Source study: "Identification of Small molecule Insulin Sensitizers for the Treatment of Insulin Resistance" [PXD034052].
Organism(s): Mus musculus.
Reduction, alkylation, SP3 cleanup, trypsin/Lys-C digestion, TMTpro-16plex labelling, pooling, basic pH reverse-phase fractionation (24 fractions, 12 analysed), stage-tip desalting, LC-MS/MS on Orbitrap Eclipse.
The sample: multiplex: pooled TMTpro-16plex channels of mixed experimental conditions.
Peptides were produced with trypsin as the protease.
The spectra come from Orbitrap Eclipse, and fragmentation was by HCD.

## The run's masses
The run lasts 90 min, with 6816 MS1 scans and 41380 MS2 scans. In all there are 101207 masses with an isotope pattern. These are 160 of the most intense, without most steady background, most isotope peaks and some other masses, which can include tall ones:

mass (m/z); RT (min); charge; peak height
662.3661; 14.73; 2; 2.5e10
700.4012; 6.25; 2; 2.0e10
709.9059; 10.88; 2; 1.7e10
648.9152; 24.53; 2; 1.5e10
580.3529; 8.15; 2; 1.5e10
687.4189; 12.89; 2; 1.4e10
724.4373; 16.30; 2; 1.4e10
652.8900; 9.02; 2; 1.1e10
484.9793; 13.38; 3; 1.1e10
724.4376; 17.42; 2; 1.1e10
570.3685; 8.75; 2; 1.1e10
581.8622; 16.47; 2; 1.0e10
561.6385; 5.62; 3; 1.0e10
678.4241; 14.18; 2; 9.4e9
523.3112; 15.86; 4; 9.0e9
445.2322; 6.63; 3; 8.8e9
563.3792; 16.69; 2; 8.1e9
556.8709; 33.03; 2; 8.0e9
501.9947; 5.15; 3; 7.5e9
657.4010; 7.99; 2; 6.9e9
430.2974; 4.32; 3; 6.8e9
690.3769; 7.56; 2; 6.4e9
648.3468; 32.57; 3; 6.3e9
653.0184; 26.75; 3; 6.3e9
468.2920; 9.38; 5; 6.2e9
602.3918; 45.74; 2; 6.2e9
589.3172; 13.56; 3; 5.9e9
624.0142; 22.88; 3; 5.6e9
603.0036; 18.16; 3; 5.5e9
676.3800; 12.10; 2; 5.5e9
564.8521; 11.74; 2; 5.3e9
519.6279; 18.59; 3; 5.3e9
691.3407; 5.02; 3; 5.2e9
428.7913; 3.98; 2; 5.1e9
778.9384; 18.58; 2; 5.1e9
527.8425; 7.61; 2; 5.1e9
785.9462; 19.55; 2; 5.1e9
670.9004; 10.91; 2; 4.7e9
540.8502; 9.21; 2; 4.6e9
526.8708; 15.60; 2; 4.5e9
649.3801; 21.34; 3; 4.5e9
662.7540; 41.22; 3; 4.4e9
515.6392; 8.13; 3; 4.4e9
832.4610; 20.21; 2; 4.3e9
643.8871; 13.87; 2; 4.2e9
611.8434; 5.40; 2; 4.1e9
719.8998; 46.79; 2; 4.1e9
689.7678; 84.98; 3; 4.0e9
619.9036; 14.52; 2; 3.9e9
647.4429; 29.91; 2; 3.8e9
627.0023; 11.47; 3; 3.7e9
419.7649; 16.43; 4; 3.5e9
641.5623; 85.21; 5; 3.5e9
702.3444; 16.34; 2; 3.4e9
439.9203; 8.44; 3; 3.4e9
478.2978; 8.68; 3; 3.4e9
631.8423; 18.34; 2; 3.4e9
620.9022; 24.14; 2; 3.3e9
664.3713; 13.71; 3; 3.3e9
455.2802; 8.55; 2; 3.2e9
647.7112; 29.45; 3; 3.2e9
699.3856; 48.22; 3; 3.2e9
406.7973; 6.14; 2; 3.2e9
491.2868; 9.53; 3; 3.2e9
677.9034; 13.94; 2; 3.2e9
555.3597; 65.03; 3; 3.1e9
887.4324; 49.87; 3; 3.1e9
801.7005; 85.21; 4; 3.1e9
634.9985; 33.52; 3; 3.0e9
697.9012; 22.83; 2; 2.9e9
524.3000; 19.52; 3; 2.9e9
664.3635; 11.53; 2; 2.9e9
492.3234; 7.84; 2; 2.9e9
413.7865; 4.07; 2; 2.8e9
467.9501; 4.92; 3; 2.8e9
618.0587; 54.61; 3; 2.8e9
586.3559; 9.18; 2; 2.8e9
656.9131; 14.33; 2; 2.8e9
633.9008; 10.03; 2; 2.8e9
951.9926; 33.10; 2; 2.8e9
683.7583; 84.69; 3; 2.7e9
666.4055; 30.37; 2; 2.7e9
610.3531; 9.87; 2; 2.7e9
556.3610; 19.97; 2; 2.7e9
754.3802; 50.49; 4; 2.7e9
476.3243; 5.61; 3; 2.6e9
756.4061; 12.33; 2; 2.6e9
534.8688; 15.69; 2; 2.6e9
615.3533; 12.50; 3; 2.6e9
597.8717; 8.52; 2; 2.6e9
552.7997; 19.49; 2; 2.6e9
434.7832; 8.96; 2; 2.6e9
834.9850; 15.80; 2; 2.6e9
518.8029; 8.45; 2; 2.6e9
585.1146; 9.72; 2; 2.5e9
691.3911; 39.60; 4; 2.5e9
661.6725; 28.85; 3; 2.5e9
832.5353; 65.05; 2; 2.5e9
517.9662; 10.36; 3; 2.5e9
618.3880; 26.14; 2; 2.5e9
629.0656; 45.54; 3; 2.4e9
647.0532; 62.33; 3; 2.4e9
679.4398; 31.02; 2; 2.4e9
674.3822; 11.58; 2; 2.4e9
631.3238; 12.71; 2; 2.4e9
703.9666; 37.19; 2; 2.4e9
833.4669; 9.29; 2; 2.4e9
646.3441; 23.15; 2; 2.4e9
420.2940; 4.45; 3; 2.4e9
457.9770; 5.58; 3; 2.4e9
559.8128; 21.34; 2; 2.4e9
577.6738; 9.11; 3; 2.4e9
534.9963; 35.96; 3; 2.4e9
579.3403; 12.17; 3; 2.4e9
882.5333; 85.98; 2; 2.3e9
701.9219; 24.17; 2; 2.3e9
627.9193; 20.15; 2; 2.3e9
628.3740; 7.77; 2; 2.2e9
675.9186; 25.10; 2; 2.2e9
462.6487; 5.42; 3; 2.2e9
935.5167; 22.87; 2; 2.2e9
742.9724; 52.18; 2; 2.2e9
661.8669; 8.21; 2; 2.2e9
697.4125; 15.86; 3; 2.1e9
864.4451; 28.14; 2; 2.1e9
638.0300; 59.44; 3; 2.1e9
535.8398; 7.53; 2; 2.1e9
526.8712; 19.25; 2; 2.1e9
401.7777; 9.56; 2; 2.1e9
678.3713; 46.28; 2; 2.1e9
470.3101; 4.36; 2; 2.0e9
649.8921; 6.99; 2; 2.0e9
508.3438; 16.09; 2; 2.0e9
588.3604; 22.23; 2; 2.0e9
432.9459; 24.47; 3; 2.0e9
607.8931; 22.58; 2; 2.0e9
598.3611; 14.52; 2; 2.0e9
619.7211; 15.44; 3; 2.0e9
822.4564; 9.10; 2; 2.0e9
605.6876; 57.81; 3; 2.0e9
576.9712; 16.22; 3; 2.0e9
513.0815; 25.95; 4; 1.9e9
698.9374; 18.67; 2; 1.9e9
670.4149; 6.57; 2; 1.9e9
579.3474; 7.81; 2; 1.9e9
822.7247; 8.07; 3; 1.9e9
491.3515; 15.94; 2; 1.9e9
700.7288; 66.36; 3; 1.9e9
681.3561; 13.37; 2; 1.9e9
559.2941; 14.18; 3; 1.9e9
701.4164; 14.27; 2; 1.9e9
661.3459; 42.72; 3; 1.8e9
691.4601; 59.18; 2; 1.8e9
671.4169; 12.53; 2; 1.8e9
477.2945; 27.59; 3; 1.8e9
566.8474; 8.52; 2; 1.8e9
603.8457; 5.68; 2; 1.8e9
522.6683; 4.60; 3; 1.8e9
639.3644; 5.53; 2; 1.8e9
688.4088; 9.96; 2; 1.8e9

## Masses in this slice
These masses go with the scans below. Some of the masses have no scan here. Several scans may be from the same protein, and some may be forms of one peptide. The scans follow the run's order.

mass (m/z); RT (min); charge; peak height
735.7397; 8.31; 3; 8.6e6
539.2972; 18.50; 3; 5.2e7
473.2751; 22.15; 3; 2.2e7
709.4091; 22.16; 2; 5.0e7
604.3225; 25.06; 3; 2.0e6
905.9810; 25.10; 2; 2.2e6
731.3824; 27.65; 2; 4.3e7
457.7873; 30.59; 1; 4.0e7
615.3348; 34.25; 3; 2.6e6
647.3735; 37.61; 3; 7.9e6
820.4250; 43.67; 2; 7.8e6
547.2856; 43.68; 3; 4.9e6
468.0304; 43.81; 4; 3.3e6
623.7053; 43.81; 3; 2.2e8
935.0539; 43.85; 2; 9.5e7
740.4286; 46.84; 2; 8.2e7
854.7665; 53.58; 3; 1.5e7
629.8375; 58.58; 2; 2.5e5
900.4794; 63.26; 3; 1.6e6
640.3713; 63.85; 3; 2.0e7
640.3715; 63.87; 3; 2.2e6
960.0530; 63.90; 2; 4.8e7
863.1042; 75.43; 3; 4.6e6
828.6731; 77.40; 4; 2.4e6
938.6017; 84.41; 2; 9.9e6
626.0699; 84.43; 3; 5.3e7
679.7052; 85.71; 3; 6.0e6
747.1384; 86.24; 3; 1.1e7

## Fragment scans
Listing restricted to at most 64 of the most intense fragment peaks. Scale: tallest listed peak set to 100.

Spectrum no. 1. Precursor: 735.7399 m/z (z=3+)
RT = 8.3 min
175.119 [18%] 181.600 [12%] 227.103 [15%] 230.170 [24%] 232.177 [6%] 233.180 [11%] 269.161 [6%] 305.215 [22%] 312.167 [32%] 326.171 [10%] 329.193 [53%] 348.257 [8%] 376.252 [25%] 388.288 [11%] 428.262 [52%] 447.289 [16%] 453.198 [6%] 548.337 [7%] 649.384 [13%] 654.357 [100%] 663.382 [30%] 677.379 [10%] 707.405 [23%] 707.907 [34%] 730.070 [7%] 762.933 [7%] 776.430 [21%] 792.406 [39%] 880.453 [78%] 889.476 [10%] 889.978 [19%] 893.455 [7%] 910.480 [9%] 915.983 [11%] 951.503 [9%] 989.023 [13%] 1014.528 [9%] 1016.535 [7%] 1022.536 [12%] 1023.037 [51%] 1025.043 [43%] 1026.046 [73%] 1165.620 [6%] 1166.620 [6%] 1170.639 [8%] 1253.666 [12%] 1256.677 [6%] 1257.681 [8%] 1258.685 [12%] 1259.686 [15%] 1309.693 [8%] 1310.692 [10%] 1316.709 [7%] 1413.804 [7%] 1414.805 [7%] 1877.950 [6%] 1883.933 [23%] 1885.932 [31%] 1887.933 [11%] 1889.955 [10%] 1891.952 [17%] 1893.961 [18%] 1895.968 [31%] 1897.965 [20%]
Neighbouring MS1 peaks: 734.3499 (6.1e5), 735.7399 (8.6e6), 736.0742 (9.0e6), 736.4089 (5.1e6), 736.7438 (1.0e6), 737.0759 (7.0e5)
What each peak is: y1 175.119 | int PE 227.103 | cleaved tag 305.215 | y3-NH3 312.167 | int PEV 326.171 | y3 329.193 | a1 348.257 | b1 376.252 | y4 428.262 | b2 447.289 | int PEPE 453.198 | b3 548.337 | a4 649.384 | y6 654.357 | b7++ 663.382 | b4 677.379 | y10++ 707.405 | y10++ M+1 707.907 | parent-NH3+++ 730.070 | b9++ 776.430 | b5 792.406 | y8 880.453 | b11++ 889.476 | b11++ M+1 889.978 | b6 893.455 | y10 1413.804 | y10 M+1 1414.805
Peptide call: [TMTpro]-AATEDTK[TMTpro]PEPEVPGR - 99%
From: Rho GTPase-activating protein 31 (Arhgap31, A6X8Z5)

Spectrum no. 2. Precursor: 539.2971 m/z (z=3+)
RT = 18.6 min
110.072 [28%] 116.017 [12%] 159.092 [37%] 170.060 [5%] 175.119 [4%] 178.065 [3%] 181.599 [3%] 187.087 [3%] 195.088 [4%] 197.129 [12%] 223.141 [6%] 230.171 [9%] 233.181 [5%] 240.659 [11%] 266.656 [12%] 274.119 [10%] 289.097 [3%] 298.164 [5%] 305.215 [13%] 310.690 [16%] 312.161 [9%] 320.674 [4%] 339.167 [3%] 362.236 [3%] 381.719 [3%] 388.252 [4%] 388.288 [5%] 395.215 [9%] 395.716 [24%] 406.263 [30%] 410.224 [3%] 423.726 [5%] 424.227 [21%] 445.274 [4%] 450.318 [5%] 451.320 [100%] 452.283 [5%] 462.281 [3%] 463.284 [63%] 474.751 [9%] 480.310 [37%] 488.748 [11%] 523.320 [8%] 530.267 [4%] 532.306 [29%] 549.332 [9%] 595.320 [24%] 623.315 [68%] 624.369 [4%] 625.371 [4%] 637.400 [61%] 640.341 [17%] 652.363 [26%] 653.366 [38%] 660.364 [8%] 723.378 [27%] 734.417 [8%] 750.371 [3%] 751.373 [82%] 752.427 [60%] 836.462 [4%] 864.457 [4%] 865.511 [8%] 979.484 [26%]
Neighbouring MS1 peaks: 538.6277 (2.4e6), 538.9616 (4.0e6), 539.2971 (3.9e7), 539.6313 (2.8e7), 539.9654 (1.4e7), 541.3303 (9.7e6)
What each peak is: none made
Peptide call: unknown

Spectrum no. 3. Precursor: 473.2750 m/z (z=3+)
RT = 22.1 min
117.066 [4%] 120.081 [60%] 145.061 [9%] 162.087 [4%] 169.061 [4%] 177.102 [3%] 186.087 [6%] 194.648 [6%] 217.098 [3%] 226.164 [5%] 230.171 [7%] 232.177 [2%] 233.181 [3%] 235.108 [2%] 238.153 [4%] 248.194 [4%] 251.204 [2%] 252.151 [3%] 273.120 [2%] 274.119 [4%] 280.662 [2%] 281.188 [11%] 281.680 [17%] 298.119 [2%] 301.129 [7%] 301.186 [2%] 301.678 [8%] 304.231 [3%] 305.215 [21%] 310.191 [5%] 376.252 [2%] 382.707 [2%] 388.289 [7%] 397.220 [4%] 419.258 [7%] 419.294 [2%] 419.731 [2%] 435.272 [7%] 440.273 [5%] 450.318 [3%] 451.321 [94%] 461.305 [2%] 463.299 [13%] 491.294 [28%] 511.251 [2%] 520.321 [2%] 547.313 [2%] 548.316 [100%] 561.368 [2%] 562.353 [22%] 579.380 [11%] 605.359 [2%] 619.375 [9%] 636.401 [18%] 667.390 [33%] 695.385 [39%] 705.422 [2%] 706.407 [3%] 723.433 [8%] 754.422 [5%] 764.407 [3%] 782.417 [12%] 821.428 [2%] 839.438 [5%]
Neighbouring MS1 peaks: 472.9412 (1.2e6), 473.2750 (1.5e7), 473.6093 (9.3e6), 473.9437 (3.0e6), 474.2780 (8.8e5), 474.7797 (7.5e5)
What each peak is: int SG-CO 117.066 | imm. F 120.081 | int SG 145.061 | int GQ 186.087 | int FS-H2O 217.098 | y1++ 226.164 | int FS 235.108 | int SGQ 273.120 | y2-NH3++ 281.680 | cleaved tag 305.215 | y3-NH3++ 310.191 | y1 451.321 | a1 463.299 | b1 491.294 | a2 520.321 | b2 548.316 | y2-H2O 561.368 | y2-NH3 562.353 | y2 579.380 | y3-NH3 619.375 | y3 636.401 | a3 667.390 | b3 695.385 | y4-H2O 705.422 | y4-NH3 706.407 | y4 723.433 | a4 754.422 | b4-H2O 764.407 | b4 782.417 | b5-H2O 821.428 | b5 839.438
Peptide call: [TMTpro]-WGFSGQK[TMTpro] - 95%
From: UDP-glucose:glycoprotein glucosyltransferase 1 (Uggt1, Q6P5E4)

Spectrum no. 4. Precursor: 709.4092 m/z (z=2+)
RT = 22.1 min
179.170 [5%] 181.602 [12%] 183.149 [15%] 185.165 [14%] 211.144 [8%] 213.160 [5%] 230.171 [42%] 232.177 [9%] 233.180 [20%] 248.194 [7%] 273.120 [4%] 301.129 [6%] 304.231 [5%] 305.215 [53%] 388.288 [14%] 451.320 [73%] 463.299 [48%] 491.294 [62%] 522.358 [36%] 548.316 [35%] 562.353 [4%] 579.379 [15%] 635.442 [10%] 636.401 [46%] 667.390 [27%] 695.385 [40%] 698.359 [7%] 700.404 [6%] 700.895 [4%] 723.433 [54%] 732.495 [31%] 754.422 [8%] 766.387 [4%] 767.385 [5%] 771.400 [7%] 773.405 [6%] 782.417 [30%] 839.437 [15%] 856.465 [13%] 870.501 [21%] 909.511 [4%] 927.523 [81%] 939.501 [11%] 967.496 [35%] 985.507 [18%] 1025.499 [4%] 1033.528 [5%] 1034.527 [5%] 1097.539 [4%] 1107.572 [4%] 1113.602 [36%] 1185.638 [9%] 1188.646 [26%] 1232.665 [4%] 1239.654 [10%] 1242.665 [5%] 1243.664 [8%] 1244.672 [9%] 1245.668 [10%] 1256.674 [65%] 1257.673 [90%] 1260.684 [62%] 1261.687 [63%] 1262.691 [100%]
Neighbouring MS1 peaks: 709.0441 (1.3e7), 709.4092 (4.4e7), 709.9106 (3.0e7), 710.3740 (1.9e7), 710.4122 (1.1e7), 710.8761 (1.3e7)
Same neutral mass as scan 3, in a different charge state and at about the same time. The peaks in common include that scan's b2, b3, b4, b5, y1, y2, y3 and y4.
What each peak is: int SGQ 273.120 | cleaved tag 305.215 | y1 451.320 | a1 463.299 | b1 491.294 | b2 548.316 | y2-NH3 562.353 | y2 579.379 | y3 636.401 | a3 667.390 | b3 695.385 | parent-H2O++ 700.404 | parent-NH3++ 700.895 | y4 723.433 | a4 754.422 | b4 782.417 | b5 839.437 | y5 870.501 | y6-H2O 909.511 | y6 927.523 | a6 939.501 | b6 967.496
Peptide call: [TMTpro]-WGFSGQK[TMTpro] - 98%
From: UDP-glucose:glycoprotein glucosyltransferase 1 (Uggt1, Q6P5E4)

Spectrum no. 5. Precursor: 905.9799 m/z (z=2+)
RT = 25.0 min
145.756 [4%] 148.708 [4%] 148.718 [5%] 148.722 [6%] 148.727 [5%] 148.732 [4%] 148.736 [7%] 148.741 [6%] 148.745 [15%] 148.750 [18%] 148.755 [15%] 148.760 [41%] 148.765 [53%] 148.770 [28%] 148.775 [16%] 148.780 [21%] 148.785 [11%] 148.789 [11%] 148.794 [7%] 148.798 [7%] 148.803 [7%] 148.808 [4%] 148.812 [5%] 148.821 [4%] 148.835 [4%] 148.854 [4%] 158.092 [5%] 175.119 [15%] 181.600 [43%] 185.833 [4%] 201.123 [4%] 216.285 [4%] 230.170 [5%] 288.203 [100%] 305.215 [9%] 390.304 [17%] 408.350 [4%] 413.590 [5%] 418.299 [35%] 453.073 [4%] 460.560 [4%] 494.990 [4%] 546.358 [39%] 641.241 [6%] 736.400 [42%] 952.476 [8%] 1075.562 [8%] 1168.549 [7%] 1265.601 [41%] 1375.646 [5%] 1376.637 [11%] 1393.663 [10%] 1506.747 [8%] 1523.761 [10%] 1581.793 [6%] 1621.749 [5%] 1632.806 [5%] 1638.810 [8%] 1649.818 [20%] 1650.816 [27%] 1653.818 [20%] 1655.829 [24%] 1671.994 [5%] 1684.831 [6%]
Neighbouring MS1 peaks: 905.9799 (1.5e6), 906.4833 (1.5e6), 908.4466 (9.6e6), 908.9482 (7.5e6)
What each peak is: y1-NH3 158.092 | y1 175.119 | y2 288.203 | cleaved tag 305.215 | a1 390.304 | b1 418.299 | b2 546.358 | y6 736.400 | y8 952.476 | b7 1075.562 | y10 1168.549 | y11 1265.601 | y12-H2O 1375.646 | y12-NH3 1376.637 | y12 1393.663 | b11 1523.761
Peptide call: [TMTpro]-IQPSETDYAVDIR - 99%
From: UDP-glucose:glycoprotein glucosyltransferase 1 (Uggt1, Q6P5E4)

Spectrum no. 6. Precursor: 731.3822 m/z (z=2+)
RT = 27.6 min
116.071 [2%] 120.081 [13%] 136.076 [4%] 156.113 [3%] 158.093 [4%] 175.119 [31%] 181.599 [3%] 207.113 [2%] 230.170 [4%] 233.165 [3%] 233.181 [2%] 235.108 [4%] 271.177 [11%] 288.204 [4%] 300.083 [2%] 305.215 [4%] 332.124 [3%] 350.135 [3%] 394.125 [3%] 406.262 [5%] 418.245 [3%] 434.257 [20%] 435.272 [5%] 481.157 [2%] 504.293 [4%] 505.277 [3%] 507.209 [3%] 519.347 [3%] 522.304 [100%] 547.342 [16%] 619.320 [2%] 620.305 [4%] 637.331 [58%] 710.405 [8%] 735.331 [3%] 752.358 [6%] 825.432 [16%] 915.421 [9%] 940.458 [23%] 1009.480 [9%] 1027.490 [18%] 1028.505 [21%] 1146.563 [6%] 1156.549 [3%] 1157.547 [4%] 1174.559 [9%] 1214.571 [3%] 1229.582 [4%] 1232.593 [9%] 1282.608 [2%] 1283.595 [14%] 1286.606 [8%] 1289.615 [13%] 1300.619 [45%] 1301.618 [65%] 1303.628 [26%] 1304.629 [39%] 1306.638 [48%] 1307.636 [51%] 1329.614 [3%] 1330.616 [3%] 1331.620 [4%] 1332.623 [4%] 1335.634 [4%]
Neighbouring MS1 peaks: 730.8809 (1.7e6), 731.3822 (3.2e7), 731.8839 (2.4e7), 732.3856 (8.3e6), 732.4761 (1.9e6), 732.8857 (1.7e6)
What each peak is: imm. F 120.081 | imm. Y 136.076 | y1-NH3 158.093 | y1 175.119 | int SF-CO 207.113 | int SF 235.108 | y2-NH3 271.177 | y2 288.204 | cleaved tag 305.215 | int DSF-H2O 332.124 | int DSF 350.135 | int YDD 394.125 | a1 406.262 | y3-NH3 418.245 | b1 434.257 | y3 435.272 | int YDDS 481.157 | y4-H2O 504.293 | y4-NH3 505.277 | int IYDD 507.209 | a2 519.347 | y4 522.304 | b2 547.342 | y5-H2O 619.320 | y5-NH3 620.305 | y5 637.331 | b3 710.405 | y6-NH3 735.331 | y6 752.358 | b4 825.432 | y7 915.421 | b5 940.458 | b6-H2O 1009.480 | b6 1027.490 | y8 1028.505 | a7 1146.563 | b7-H2O 1156.549 | b7-H2O M+1 1157.547 | b7 1174.559
Peptide call: [TMTpro]-EIYDDSFIR - 99%
From: UDP-glucose:glycoprotein glucosyltransferase 1 (Uggt1, Q6P5E4)

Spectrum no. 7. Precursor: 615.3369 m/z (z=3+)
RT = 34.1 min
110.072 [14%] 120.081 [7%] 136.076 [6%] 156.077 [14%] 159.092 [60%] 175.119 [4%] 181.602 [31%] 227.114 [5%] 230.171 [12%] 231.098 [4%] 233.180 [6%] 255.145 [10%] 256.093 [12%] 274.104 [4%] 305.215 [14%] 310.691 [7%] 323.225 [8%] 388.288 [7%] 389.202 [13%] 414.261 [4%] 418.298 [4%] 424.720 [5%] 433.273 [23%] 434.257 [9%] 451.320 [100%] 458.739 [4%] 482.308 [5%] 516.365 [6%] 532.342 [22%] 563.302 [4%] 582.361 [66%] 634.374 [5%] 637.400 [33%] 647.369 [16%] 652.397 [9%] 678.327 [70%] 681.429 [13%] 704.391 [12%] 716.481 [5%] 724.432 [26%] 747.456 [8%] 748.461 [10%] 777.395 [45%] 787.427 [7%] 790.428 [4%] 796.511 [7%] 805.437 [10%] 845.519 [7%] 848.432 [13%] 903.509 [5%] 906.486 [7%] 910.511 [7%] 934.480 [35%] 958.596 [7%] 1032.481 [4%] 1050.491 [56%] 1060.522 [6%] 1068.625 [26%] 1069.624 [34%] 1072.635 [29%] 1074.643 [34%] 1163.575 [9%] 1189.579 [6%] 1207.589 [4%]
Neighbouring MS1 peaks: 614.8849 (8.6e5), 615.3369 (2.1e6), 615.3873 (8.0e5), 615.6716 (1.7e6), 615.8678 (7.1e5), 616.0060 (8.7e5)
What each peak is: int ASD-H2O 256.093 | int ASD 274.104 | cleaved tag 305.215 | b1 434.257 | y1 451.320 | b2 563.302 | y2 582.361 | b3 678.327 | y3 681.429 | b4 777.395 | b5 848.432 | b7-H2O 1032.481 | b7 1050.491 | b8 1163.575
Peptide call: [TMTpro]-EEDVASDLVMK[TMTpro] - 99%
From: UDP-glucose:glycoprotein glucosyltransferase 1 (Uggt1, Q6P5E4)

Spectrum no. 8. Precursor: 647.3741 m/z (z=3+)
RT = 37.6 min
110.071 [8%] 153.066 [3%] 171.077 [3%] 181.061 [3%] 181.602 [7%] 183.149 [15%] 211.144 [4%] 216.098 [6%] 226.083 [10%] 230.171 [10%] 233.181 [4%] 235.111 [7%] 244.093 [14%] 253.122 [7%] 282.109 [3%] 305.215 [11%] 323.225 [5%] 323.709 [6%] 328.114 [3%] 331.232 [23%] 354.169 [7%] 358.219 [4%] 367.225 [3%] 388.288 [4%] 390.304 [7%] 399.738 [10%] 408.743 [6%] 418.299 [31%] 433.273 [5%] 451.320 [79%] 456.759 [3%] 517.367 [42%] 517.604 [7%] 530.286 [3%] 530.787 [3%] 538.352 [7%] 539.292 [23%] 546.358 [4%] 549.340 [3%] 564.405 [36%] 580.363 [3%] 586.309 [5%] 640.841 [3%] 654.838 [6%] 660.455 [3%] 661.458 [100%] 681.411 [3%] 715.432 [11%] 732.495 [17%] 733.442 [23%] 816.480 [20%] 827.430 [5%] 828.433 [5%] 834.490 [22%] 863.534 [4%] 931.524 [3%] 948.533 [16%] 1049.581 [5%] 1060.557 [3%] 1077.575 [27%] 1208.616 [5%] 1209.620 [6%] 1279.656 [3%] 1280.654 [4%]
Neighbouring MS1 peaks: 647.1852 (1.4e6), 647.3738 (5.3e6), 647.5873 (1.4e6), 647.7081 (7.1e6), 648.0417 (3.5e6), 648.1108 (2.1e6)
What each peak is: int PL-CO 183.149 | int PL 211.144 | int TN 216.098 | int NE-H2O 226.083 | int NE 244.093 | cleaved tag 305.215 | y3++ 331.232 | a1 390.304 | b1 418.299 | y1 451.320 | b2 517.367 | y2 564.405 | y3 661.458 | b4-H2O 715.432 | y4 732.495 | b4 733.442 | b5-H2O 816.480 | b5 834.490 | y5 863.534 | b6 948.533 | a7 1049.581 | b7-NH3 1060.557 | b7 1077.575 | b8 1208.616 | b8 M+1 1209.620 | b9 1279.656 | b9 M+1 1280.654
Peptide call: [TMTpro]-LVESTNEMAPLK[TMTpro] - 99%
From: UDP-glucose:glycoprotein glucosyltransferase 1 (Uggt1, Q6P5E4)

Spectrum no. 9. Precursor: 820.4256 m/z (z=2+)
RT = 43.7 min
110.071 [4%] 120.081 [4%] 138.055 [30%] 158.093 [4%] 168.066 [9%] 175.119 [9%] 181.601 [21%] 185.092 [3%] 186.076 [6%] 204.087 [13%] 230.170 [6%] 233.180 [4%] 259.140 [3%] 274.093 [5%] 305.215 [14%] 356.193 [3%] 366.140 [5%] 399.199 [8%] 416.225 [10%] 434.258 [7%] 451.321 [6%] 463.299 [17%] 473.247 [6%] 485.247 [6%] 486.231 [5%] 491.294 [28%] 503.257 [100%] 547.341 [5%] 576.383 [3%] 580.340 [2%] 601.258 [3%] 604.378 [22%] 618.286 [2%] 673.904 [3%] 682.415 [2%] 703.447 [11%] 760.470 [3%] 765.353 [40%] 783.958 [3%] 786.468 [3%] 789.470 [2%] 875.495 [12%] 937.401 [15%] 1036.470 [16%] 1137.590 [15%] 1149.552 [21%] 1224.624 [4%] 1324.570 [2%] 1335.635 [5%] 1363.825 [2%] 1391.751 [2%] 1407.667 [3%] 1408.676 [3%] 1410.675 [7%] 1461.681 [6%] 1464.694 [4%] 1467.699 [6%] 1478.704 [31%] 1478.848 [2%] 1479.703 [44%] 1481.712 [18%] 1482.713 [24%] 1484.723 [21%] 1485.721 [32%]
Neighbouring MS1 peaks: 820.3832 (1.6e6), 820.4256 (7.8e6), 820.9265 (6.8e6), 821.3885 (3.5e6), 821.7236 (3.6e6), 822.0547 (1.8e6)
What each peak is: imm. F 120.081 | y1-NH3 158.093 | y1 175.119 | int SP 185.092 | cleaved tag 305.215 | y4-NH3 399.199 | y4 416.225 | a1 463.299 | y5-H2O 485.247 | y5-NH3 486.231 | b1 491.294 | y5 503.257 | a2 576.383 | y6-NH3 601.258 | b2 604.378 | y6 618.286 | b3 703.447 | b4 760.470 | y7 765.353 | b5 875.495 | y9 937.401 | y10 1036.470 | b7 1137.590 | y11 1149.552 | b8 1224.624
Peptide call: [TMTpro]-WIVGDFDSPSGR - 99%
From: UDP-glucose:glycoprotein glucosyltransferase 1 (Uggt1, Q6P5E4)

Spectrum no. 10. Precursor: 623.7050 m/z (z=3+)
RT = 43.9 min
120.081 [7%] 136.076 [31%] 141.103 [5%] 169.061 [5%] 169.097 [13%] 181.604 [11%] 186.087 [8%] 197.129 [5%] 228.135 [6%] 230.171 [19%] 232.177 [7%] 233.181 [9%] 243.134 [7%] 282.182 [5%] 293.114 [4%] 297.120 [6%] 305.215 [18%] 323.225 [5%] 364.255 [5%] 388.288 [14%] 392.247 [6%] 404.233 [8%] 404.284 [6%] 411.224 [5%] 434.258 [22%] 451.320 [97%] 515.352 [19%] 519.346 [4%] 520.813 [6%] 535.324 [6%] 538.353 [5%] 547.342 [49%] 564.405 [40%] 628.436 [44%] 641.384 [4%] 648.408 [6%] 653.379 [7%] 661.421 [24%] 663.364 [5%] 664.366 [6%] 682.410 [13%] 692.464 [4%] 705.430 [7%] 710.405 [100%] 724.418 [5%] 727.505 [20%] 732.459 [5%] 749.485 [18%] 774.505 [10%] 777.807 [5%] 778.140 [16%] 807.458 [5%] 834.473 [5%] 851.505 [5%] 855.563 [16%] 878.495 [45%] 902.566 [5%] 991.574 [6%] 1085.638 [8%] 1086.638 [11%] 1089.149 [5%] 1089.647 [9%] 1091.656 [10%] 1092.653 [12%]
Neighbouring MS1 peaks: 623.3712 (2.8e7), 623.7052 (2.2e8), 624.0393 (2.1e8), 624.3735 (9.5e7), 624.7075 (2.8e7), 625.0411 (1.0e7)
What each peak is: imm. Y 136.076 | int PA-CO 141.103 | int PA 169.097 | int GQ 186.087 | int LE 243.134 | int PAL 282.182 | cleaved tag 305.215 | int PALE 411.224 | b1 434.258 | y1 451.320 | a2 519.346 | b2 547.342 | y2 564.405 | y9-NH3++ 653.379 | a3 682.410 | y3 692.464 | b3 710.405 | y4-NH3 732.459 | y4 749.485 | b4 807.458 | b5 878.495 | b6 991.574
Peptide call: [TMTpro]-ELYPALEGQLK[TMTpro] - 99%
From: UDP-glucose:glycoprotein glucosyltransferase 1 (Uggt1, Q6P5E4)

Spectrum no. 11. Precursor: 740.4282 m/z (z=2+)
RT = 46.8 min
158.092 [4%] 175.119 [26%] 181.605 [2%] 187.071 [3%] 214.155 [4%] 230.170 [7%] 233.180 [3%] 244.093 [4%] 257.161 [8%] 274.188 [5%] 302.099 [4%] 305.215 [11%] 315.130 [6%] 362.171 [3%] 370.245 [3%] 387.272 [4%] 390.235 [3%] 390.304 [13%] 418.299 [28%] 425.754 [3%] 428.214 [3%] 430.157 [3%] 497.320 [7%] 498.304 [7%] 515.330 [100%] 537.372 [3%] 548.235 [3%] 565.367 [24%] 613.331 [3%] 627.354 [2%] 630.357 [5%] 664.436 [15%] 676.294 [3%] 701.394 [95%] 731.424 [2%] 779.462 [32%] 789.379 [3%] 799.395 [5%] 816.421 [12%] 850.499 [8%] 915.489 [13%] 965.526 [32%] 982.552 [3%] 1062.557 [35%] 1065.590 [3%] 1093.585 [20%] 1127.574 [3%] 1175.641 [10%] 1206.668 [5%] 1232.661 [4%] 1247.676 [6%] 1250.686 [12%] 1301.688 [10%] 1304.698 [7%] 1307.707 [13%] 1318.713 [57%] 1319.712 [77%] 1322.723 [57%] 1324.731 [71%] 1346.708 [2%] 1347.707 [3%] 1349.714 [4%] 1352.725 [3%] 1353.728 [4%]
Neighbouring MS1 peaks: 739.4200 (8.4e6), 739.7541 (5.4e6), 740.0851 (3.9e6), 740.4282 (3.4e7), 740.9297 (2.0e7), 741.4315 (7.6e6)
What each peak is: y1-NH3 158.092 | y1 175.119 | int DA 187.071 | int DQ 244.093 | y2-NH3 257.161 | y2 274.188 | int DAD 302.099 | cleaved tag 305.215 | int ADQ 315.130 | int FVD 362.171 | y3-NH3 370.245 | y3 387.272 | a1 390.304 | b1 418.299 | int ADQI 428.214 | int DADQ 430.157 | y4-H2O 497.320 | y4-NH3 498.304 | y4 515.330 | a2 537.372 | b2 565.367 | y5-NH3 613.331 | y5 630.357 | b3 664.436 | y6 701.394 | parent-H2O++ 731.424 | b4 779.462 | y7-NH3 799.395 | y7 816.421 | b5 850.499 | y8 915.489 | b6 965.526 | y9 1062.557 | a7 1065.590 | b7 1093.585 | b8 1206.668
Peptide call: [TMTpro]-LFVDADQIVR - 70% or [TMTpro]-IFVDADQIVR - 30%
I/L variants: identical fragment masses.
From: UDP-glucose:glycoprotein glucosyltransferase 1 (Uggt1, Q6P5E4)

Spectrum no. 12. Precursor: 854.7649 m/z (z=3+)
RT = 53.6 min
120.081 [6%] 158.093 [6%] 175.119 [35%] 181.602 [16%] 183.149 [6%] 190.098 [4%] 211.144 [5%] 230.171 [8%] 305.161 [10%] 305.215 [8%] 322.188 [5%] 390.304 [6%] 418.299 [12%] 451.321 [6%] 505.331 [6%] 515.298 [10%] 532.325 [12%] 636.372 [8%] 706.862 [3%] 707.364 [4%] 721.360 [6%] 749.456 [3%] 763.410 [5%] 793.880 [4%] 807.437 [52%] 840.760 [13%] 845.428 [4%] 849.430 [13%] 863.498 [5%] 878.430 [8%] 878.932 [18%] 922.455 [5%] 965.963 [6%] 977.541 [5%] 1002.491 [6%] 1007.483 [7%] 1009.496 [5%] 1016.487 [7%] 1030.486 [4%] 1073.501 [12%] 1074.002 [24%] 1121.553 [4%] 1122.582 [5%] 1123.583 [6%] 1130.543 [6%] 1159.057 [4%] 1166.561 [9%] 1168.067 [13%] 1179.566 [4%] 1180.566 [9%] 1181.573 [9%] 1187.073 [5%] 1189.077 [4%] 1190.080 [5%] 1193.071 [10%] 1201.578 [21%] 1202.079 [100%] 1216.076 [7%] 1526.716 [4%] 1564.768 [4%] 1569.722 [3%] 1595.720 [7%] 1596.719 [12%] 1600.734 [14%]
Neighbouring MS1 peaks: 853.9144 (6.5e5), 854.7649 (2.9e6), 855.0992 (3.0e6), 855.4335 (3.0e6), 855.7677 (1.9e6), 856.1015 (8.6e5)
What each peak is: imm. F 120.081 | y1-NH3 158.093 | y1 175.119 | y2-NH3 305.161 | cleaved tag 305.215 | y2 322.188 | a1 390.304 | b1 418.299 | b2 505.331 | y4-NH3 515.298 | y4 532.325 | b3 636.372 | b4 749.456 | y7 807.437 | b5 863.498 | b6 977.541 | y9 1009.496 | y10 1122.582 | y10 M+1 1123.583
Peptide call: [TMTpro]-ISMINNPSQEISDSSTPIFR and a sodium ion in place of a proton (+21.982 Da), position not fixed by the fragments - 90%
From: UDP-glucose:glycoprotein glucosyltransferase 1 (Uggt1, Q6P5E4)

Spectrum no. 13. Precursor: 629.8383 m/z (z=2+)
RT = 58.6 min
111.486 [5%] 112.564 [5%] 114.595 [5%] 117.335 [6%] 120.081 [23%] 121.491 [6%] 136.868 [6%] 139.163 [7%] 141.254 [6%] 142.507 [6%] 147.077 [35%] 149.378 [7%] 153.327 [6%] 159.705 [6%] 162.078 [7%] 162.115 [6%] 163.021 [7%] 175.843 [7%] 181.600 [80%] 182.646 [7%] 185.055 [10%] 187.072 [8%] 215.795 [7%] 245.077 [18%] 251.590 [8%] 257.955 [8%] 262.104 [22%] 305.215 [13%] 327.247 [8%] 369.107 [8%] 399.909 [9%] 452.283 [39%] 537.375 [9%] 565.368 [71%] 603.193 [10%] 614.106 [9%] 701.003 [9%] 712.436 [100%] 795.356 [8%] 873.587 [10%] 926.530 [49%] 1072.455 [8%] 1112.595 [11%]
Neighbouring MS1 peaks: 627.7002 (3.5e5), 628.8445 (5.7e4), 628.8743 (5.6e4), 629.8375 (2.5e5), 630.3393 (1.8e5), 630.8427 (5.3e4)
What each peak is: imm. F 120.081 | y1 147.077 | int DA 187.072 | y2-NH3 245.077 | y2 262.104 | cleaved tag 305.215 | b1 452.283 | a2 537.375 | b2 565.368 | b3 712.436 | b5 926.530 | b7 1112.595
Peptide call: [TMTpro]-FLFVDADQ - 99%
From: UDP-glucose:glycoprotein glucosyltransferase 1 (Uggt1, Q6P5E4)

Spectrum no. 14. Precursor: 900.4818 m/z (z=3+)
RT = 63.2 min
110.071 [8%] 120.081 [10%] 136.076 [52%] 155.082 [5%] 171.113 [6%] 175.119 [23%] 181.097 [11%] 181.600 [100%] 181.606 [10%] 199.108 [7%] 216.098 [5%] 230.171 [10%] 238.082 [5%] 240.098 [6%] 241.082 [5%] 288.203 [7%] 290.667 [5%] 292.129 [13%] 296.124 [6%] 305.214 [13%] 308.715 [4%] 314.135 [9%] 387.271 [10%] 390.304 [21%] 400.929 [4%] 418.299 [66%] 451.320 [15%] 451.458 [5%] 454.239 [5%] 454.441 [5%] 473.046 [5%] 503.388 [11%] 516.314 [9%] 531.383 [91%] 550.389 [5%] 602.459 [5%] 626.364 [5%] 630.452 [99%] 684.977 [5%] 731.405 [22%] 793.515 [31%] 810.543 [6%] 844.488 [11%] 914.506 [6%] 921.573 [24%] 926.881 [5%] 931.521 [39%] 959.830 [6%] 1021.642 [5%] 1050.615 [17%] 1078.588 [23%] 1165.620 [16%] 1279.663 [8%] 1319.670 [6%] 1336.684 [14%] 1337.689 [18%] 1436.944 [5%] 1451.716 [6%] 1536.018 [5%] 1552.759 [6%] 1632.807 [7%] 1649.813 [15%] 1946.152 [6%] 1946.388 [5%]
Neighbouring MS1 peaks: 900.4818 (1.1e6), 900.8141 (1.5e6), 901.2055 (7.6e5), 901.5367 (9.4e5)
What each peak is: imm. F 120.081 | imm. Y 136.076 | int PT-CO 171.113 | y1 175.119 | int PT-H2O 181.097 | int PT 199.108 | int SQ 216.098 | y2 288.203 | int YQ 292.129 | int PTD-H2O 296.124 | cleaved tag 305.214 | int PTD 314.135 | y3 387.271 | a1 390.304 | b1 418.299 | a2 503.388 | y4 516.314 | b2 531.383 | a3 602.459 | y5-H2O 626.364 | b3 630.452 | y6 731.405 | b4 793.515 | y7 844.488 | b5 921.573 | y8 931.521 | b6 1050.615 | y9 1078.588 | y10 1165.620 | y11 1279.663 | y12-NH3 1319.670 | y12 1336.684 | y12 M+1 1337.689 | y13 1451.716 | y14 1552.759 | y15 1649.813
Peptide call: [TMTpro]-LIVYQEPTDGNSFSLSQEVLR - 99%
From: Stimulator of interferon genes protein (Sting1, Q3TBT3)

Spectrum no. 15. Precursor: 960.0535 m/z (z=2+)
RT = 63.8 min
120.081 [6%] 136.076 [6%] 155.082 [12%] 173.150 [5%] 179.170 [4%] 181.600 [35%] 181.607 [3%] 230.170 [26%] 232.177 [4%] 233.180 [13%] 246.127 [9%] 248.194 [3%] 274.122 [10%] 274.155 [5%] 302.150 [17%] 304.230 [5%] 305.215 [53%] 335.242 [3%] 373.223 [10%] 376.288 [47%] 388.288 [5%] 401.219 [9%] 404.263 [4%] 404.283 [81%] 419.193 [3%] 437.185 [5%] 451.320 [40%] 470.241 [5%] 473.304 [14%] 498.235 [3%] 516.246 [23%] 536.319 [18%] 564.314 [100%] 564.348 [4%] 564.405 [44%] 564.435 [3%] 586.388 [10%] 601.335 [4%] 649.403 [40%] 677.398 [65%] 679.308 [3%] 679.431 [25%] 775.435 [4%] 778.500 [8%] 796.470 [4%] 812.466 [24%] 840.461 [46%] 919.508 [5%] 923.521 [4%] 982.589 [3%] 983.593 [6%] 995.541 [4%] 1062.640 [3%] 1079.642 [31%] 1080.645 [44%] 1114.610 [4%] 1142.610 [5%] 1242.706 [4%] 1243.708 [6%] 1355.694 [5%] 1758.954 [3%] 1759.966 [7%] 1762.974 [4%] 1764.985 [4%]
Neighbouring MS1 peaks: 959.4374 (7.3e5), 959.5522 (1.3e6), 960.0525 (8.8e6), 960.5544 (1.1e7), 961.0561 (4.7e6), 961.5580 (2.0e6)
What each peak is: imm. F 120.081 | imm. Y 136.076 | int PG 155.082 | int C[Carbamidomethyl]L-CO 246.127 | int C[Carbamidomethyl]L 274.122 | int PGF 302.150 | cleaved tag 305.215 | a1 376.288 | int PGFV 401.219 | b1 404.283 | int GFVD 419.193 | int C[Carbamidomethyl]LY 437.185 | y1 451.320 | int PGFVD 516.246 | a2 536.319 | b2 564.314 | y2 564.405 | a3 649.403 | b3 677.398 | y3 679.431 | y4 778.500 | a4 812.466 | b4 840.461 | b5-H2O 919.508 | y6 982.589 | y7 1079.642 | y8 1242.706 | b9 1355.694
Peptide call: [TMTpro]-VC[Carbamidomethyl]LYPGFVDLK[TMTpro] - 99%
From: Alpha-ketoglutarate-dependent dioxygenase alkB homolog 3 (Alkbh3, Q8K1E6)

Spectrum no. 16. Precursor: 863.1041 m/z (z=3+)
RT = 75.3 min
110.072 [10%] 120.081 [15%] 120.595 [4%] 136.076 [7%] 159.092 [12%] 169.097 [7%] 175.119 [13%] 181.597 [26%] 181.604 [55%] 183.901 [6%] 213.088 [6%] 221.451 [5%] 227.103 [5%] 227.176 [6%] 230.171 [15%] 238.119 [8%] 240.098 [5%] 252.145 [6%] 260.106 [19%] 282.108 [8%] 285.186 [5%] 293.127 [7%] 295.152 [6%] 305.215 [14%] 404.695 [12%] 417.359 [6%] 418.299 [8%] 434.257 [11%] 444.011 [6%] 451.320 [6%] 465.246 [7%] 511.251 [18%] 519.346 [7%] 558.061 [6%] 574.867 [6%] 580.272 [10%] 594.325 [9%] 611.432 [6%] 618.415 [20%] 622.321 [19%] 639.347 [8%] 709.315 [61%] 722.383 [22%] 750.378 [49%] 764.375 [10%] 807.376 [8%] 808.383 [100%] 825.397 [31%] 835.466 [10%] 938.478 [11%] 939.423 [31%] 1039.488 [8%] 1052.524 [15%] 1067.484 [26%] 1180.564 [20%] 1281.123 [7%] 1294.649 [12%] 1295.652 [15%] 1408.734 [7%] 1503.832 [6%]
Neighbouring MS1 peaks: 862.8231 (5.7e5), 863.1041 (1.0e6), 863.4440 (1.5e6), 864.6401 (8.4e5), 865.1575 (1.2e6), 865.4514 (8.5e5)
What each peak is: none made
Peptide call: no confident match

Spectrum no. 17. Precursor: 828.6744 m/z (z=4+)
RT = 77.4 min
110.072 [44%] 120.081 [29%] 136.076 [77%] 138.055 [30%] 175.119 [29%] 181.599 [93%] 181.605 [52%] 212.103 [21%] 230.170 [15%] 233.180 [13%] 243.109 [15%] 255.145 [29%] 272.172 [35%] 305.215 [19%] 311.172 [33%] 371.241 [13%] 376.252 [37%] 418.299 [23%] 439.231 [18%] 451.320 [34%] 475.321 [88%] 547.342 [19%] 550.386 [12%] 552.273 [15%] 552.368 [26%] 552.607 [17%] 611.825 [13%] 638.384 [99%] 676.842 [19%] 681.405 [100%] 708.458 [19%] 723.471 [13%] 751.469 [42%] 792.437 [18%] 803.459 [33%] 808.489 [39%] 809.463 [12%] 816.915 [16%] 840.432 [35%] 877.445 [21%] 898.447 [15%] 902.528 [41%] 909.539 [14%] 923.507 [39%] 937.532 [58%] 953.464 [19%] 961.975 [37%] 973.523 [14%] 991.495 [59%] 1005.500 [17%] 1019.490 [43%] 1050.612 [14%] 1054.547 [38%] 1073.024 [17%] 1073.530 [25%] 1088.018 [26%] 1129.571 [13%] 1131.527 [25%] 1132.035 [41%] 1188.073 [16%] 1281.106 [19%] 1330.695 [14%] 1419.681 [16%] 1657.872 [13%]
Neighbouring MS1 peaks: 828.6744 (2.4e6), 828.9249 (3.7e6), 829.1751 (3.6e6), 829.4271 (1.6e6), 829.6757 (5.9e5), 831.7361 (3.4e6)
What each peak is: imm. H 110.072 | imm. Y 136.076 | y1 175.119 | int PN 212.103 | int NQ 243.109 | y2-NH3 255.145 | y2 272.172 | cleaved tag 305.215 | int PNV 311.172 | y3 371.241 | b1 376.252 | int QPNV 439.231 | b2 475.321 | b3 638.384 | y6 681.405 | a4 723.471 | b4 751.469 | y7-NH3 792.437 | b5 808.489 | y7 809.463 | b12++ 816.915 | y14++ 840.432 | a6 909.539 | y8 923.507 | b6 937.532 | y16-NH3++ 953.464 | y16++ 961.975 | b15++ 991.495 | y17++ 1019.490 | b7 1050.612 | y9 1054.547 | b16++ 1073.024 | b16++ M+1 1073.530 | y18++ 1088.018 | b17++ 1129.571 | y19++ 1131.527 | y19++ M+1 1132.035 | y20++ 1188.073 | y22++ 1281.106 | y11 1330.695
Peptide call: [TMTpro]-AVYLGELSHDQDVVEYIMNQPNVVPR and a sodium ion in place of a proton (+21.982 Da), position not fixed by the fragments - 90%
From: UDP-glucose:glycoprotein glucosyltransferase 1 (Uggt1, Q6P5E4)

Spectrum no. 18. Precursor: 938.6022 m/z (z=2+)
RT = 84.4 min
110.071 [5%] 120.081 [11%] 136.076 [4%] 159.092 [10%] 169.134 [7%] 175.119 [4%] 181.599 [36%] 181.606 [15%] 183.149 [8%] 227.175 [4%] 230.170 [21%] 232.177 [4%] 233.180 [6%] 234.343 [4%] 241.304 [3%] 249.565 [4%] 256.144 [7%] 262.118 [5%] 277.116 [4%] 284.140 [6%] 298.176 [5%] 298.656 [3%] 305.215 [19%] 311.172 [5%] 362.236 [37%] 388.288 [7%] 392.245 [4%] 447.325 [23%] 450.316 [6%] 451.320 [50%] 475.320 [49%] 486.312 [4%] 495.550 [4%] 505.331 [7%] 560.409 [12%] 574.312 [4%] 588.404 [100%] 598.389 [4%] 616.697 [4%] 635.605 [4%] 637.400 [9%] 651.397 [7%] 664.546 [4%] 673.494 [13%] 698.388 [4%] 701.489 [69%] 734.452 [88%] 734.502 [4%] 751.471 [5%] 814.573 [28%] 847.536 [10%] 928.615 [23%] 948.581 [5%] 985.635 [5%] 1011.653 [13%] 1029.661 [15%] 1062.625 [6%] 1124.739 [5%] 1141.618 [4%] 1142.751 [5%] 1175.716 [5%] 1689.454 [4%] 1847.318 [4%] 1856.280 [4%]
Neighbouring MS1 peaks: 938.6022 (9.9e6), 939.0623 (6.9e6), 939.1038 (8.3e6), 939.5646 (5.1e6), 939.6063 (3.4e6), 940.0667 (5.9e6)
What each peak is: imm. W 159.092 | int LL 227.175 | int PW-CO 256.144 | int PW 284.140 | cleaved tag 305.215 | b1 362.236 | a2 447.325 | y1 451.320 | b2 475.320 | a3 560.409 | b3 588.404 | y2 637.400 | a4 673.494 | b4 701.489 | y3 734.452 | b5 814.573 | y4 847.536 | b6 928.615 | y5 948.581 | b7-H2O 1011.653 | b7 1029.661 | y6 1062.625 | b8-H2O 1124.739 | b8 1142.751 | y7 1175.716
Peptide call: [TMTpro]-GLLIINTLPWK[TMTpro] - 99%
From: Alpha-mannosidase 2C1 (Man2c1, Q91W89)

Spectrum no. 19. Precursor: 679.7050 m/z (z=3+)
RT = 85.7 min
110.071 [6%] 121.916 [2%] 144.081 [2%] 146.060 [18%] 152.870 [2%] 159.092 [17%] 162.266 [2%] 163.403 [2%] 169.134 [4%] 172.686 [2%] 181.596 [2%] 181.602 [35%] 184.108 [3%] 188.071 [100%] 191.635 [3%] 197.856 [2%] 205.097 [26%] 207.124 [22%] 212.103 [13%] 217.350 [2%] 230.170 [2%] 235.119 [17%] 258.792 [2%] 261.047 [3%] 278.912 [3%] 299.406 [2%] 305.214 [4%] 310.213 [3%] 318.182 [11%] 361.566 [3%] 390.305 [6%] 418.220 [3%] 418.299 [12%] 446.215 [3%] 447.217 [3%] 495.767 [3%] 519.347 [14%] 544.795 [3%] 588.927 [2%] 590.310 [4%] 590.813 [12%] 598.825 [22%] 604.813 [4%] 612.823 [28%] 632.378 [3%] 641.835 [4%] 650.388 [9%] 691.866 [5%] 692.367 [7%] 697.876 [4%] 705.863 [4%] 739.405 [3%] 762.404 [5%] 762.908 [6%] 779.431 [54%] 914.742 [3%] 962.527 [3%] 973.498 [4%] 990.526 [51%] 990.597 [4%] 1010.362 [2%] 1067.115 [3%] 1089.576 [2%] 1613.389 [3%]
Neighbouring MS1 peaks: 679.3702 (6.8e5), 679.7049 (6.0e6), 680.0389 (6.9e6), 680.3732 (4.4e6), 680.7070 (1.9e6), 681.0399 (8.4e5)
What each peak is: imm. H 110.071 | imm. W 159.092 | int PN-CO 184.108 | y1 205.097 | int PH-CO 207.124 | int PN 212.103 | int PH 235.119 | cleaved tag 305.214 | int LPV 310.213 | y2 318.182 | a1 390.305 | b1 418.299 | int PNPH 446.215 | b2 519.347 | b8++ 612.823 | b3-H2O 632.378 | b3 650.388 | b9++ 705.863 | b10++ 762.404 | b10++ M+1 762.908 | b4 779.431 | a6 962.527 | b6-NH3 973.498 | b6 990.526
Peptide call: [TMTpro]-ITMEPNPHWLPVLW - 99%
From: Alpha-ketoglutarate-dependent dioxygenase alkB homolog 3 (Alkbh3, Q8K1E6)

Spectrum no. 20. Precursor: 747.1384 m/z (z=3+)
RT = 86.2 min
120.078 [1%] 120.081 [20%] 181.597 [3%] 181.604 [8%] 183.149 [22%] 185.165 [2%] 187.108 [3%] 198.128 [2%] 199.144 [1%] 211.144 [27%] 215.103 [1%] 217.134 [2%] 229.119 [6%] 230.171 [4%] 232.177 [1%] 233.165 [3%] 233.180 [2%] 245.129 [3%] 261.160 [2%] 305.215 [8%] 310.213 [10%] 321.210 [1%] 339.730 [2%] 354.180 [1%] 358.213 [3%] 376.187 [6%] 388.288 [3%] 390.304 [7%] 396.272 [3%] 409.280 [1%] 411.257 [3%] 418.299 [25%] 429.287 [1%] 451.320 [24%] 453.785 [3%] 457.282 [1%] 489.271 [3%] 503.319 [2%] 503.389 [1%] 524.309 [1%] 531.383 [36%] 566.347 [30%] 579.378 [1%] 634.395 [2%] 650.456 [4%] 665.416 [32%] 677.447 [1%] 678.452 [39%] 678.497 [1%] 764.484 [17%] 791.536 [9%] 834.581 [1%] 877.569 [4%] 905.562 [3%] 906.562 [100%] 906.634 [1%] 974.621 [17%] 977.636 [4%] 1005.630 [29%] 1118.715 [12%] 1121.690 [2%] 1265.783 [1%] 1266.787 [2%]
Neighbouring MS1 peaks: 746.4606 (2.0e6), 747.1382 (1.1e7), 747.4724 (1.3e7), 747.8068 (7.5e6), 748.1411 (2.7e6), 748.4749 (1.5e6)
What each peak is: imm. F 120.081 | int PL-CO 183.149 | int DV-CO 187.108 | int VV 199.144 | int PL 211.144 | int DV 215.103 | int FP-CO 217.134 | int LD 229.119 | int LF-CO 233.165 | int FP 245.129 | int LF 261.160 | cleaved tag 305.215 | int PLV 310.213 | int LFP 358.213 | int FLD 376.187 | a1 390.304 | int PLVV 409.280 | b1 418.299 | y1 451.320 | int VLFP 457.282 | int LFLD 489.271 | a2 503.389 | int PLVVD 524.309 | b2 531.383 | y2 566.347 | a3 650.456 | y3 665.416 | b3 678.452 | y4 764.484 | b4 791.536 | y5 877.569 | b5 906.562 | y6 974.621 | a6 977.636 | b6 1005.630 | b7 1118.715 | y7 1121.690 | b8 1265.783
Peptide call: [TMTpro]-ILFLDVLFPLVVDK[TMTpro] - 99%
From: UDP-glucose:glycoprotein glucosyltransferase 1 (Uggt1, Q6P5E4)

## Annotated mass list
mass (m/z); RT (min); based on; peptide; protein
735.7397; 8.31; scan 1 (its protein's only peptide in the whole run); [TMTpro]-AATEDTK[TMTpro]PEPEVPGR; Arhgap31 (rests on one peptide)
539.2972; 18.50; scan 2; unassigned; -
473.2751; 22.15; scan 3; [TMTpro]-WGFSGQK[TMTpro]; Uggt1
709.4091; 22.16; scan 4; [TMTpro]-WGFSGQK[TMTpro]; Uggt1
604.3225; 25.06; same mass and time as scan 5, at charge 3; [TMTpro]-IQPSETDYAVDIR; Uggt1
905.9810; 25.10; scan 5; [TMTpro]-IQPSETDYAVDIR; Uggt1
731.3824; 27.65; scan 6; [TMTpro]-EIYDDSFIR; Uggt1
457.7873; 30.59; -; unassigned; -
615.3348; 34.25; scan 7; [TMTpro]-EEDVASDLVMK[TMTpro]; Uggt1
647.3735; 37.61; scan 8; [TMTpro]-LVESTNEMAPLK[TMTpro]; Uggt1
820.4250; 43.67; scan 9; [TMTpro]-WIVGDFDSPSGR; Uggt1
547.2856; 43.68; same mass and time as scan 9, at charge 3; [TMTpro]-WIVGDFDSPSGR; Uggt1
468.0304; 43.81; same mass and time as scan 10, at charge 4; [TMTpro]-ELYPALEGQLK[TMTpro]; Uggt1
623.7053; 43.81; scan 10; [TMTpro]-ELYPALEGQLK[TMTpro]; Uggt1
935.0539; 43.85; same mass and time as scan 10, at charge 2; [TMTpro]-ELYPALEGQLK[TMTpro]; Uggt1
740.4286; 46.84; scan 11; [TMTpro]-LFVDADQIVR (I or L uncertain); Uggt1
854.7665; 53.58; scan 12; [TMTpro]-ISMINNPSQEISDSSTPIFR, carrying a sodium ion in place of a proton (+21.982 Da) at an undetermined site; Uggt1
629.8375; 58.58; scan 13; [TMTpro]-FLFVDADQ; Uggt1
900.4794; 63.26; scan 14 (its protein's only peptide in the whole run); [TMTpro]-LIVYQEPTDGNSFSLSQEVLR; Sting1 (rests on one peptide)
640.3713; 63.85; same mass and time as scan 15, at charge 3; [TMTpro]-VC[Carbamidomethyl]LYPGFVDLK[TMTpro]; Alkbh3
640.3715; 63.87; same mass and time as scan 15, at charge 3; [TMTpro]-VC[Carbamidomethyl]LYPGFVDLK[TMTpro]; Alkbh3
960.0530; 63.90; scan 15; [TMTpro]-VC[Carbamidomethyl]LYPGFVDLK[TMTpro]; Alkbh3
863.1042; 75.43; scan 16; unassigned; -
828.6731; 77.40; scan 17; [TMTpro]-AVYLGELSHDQDVVEYIMNQPNVVPR, carrying a sodium ion in place of a proton (+21.982 Da) at an undetermined site; Uggt1
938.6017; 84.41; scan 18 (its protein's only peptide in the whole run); [TMTpro]-GLLIINTLPWK[TMTpro]; Man2c1 (rests on one peptide)
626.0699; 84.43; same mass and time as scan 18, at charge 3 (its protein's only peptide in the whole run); [TMTpro]-GLLIINTLPWK[TMTpro]; Man2c1 (rests on one peptide)
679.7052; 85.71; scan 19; [TMTpro]-ITMEPNPHWLPVLW; Alkbh3
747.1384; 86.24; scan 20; [TMTpro]-ILFLDVLFPLVVDK[TMTpro]; Uggt1

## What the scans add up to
- Scans 3, 4, 5, 6, 7, 8, 9, 10, 11, 12, 13, 17 and 20: 12 peptides of UDP-glucose:glycoprotein glucosyltransferase 1 (Uggt1, Q6P5E4). These scans cover residues 292-302, 308-319, 442-454, 669-694, 751-759, 764-775, 793-812, 939-949, 1238-1244 and 1340-1364 of its 1551 residues.
- Scans 15 and 19: 2 peptides of Alpha-ketoglutarate-dependent dioxygenase alkB homolog 3 (Alkbh3, Q8K1E6). These scans cover residues 90-100 and 146-159 of its 286 residues.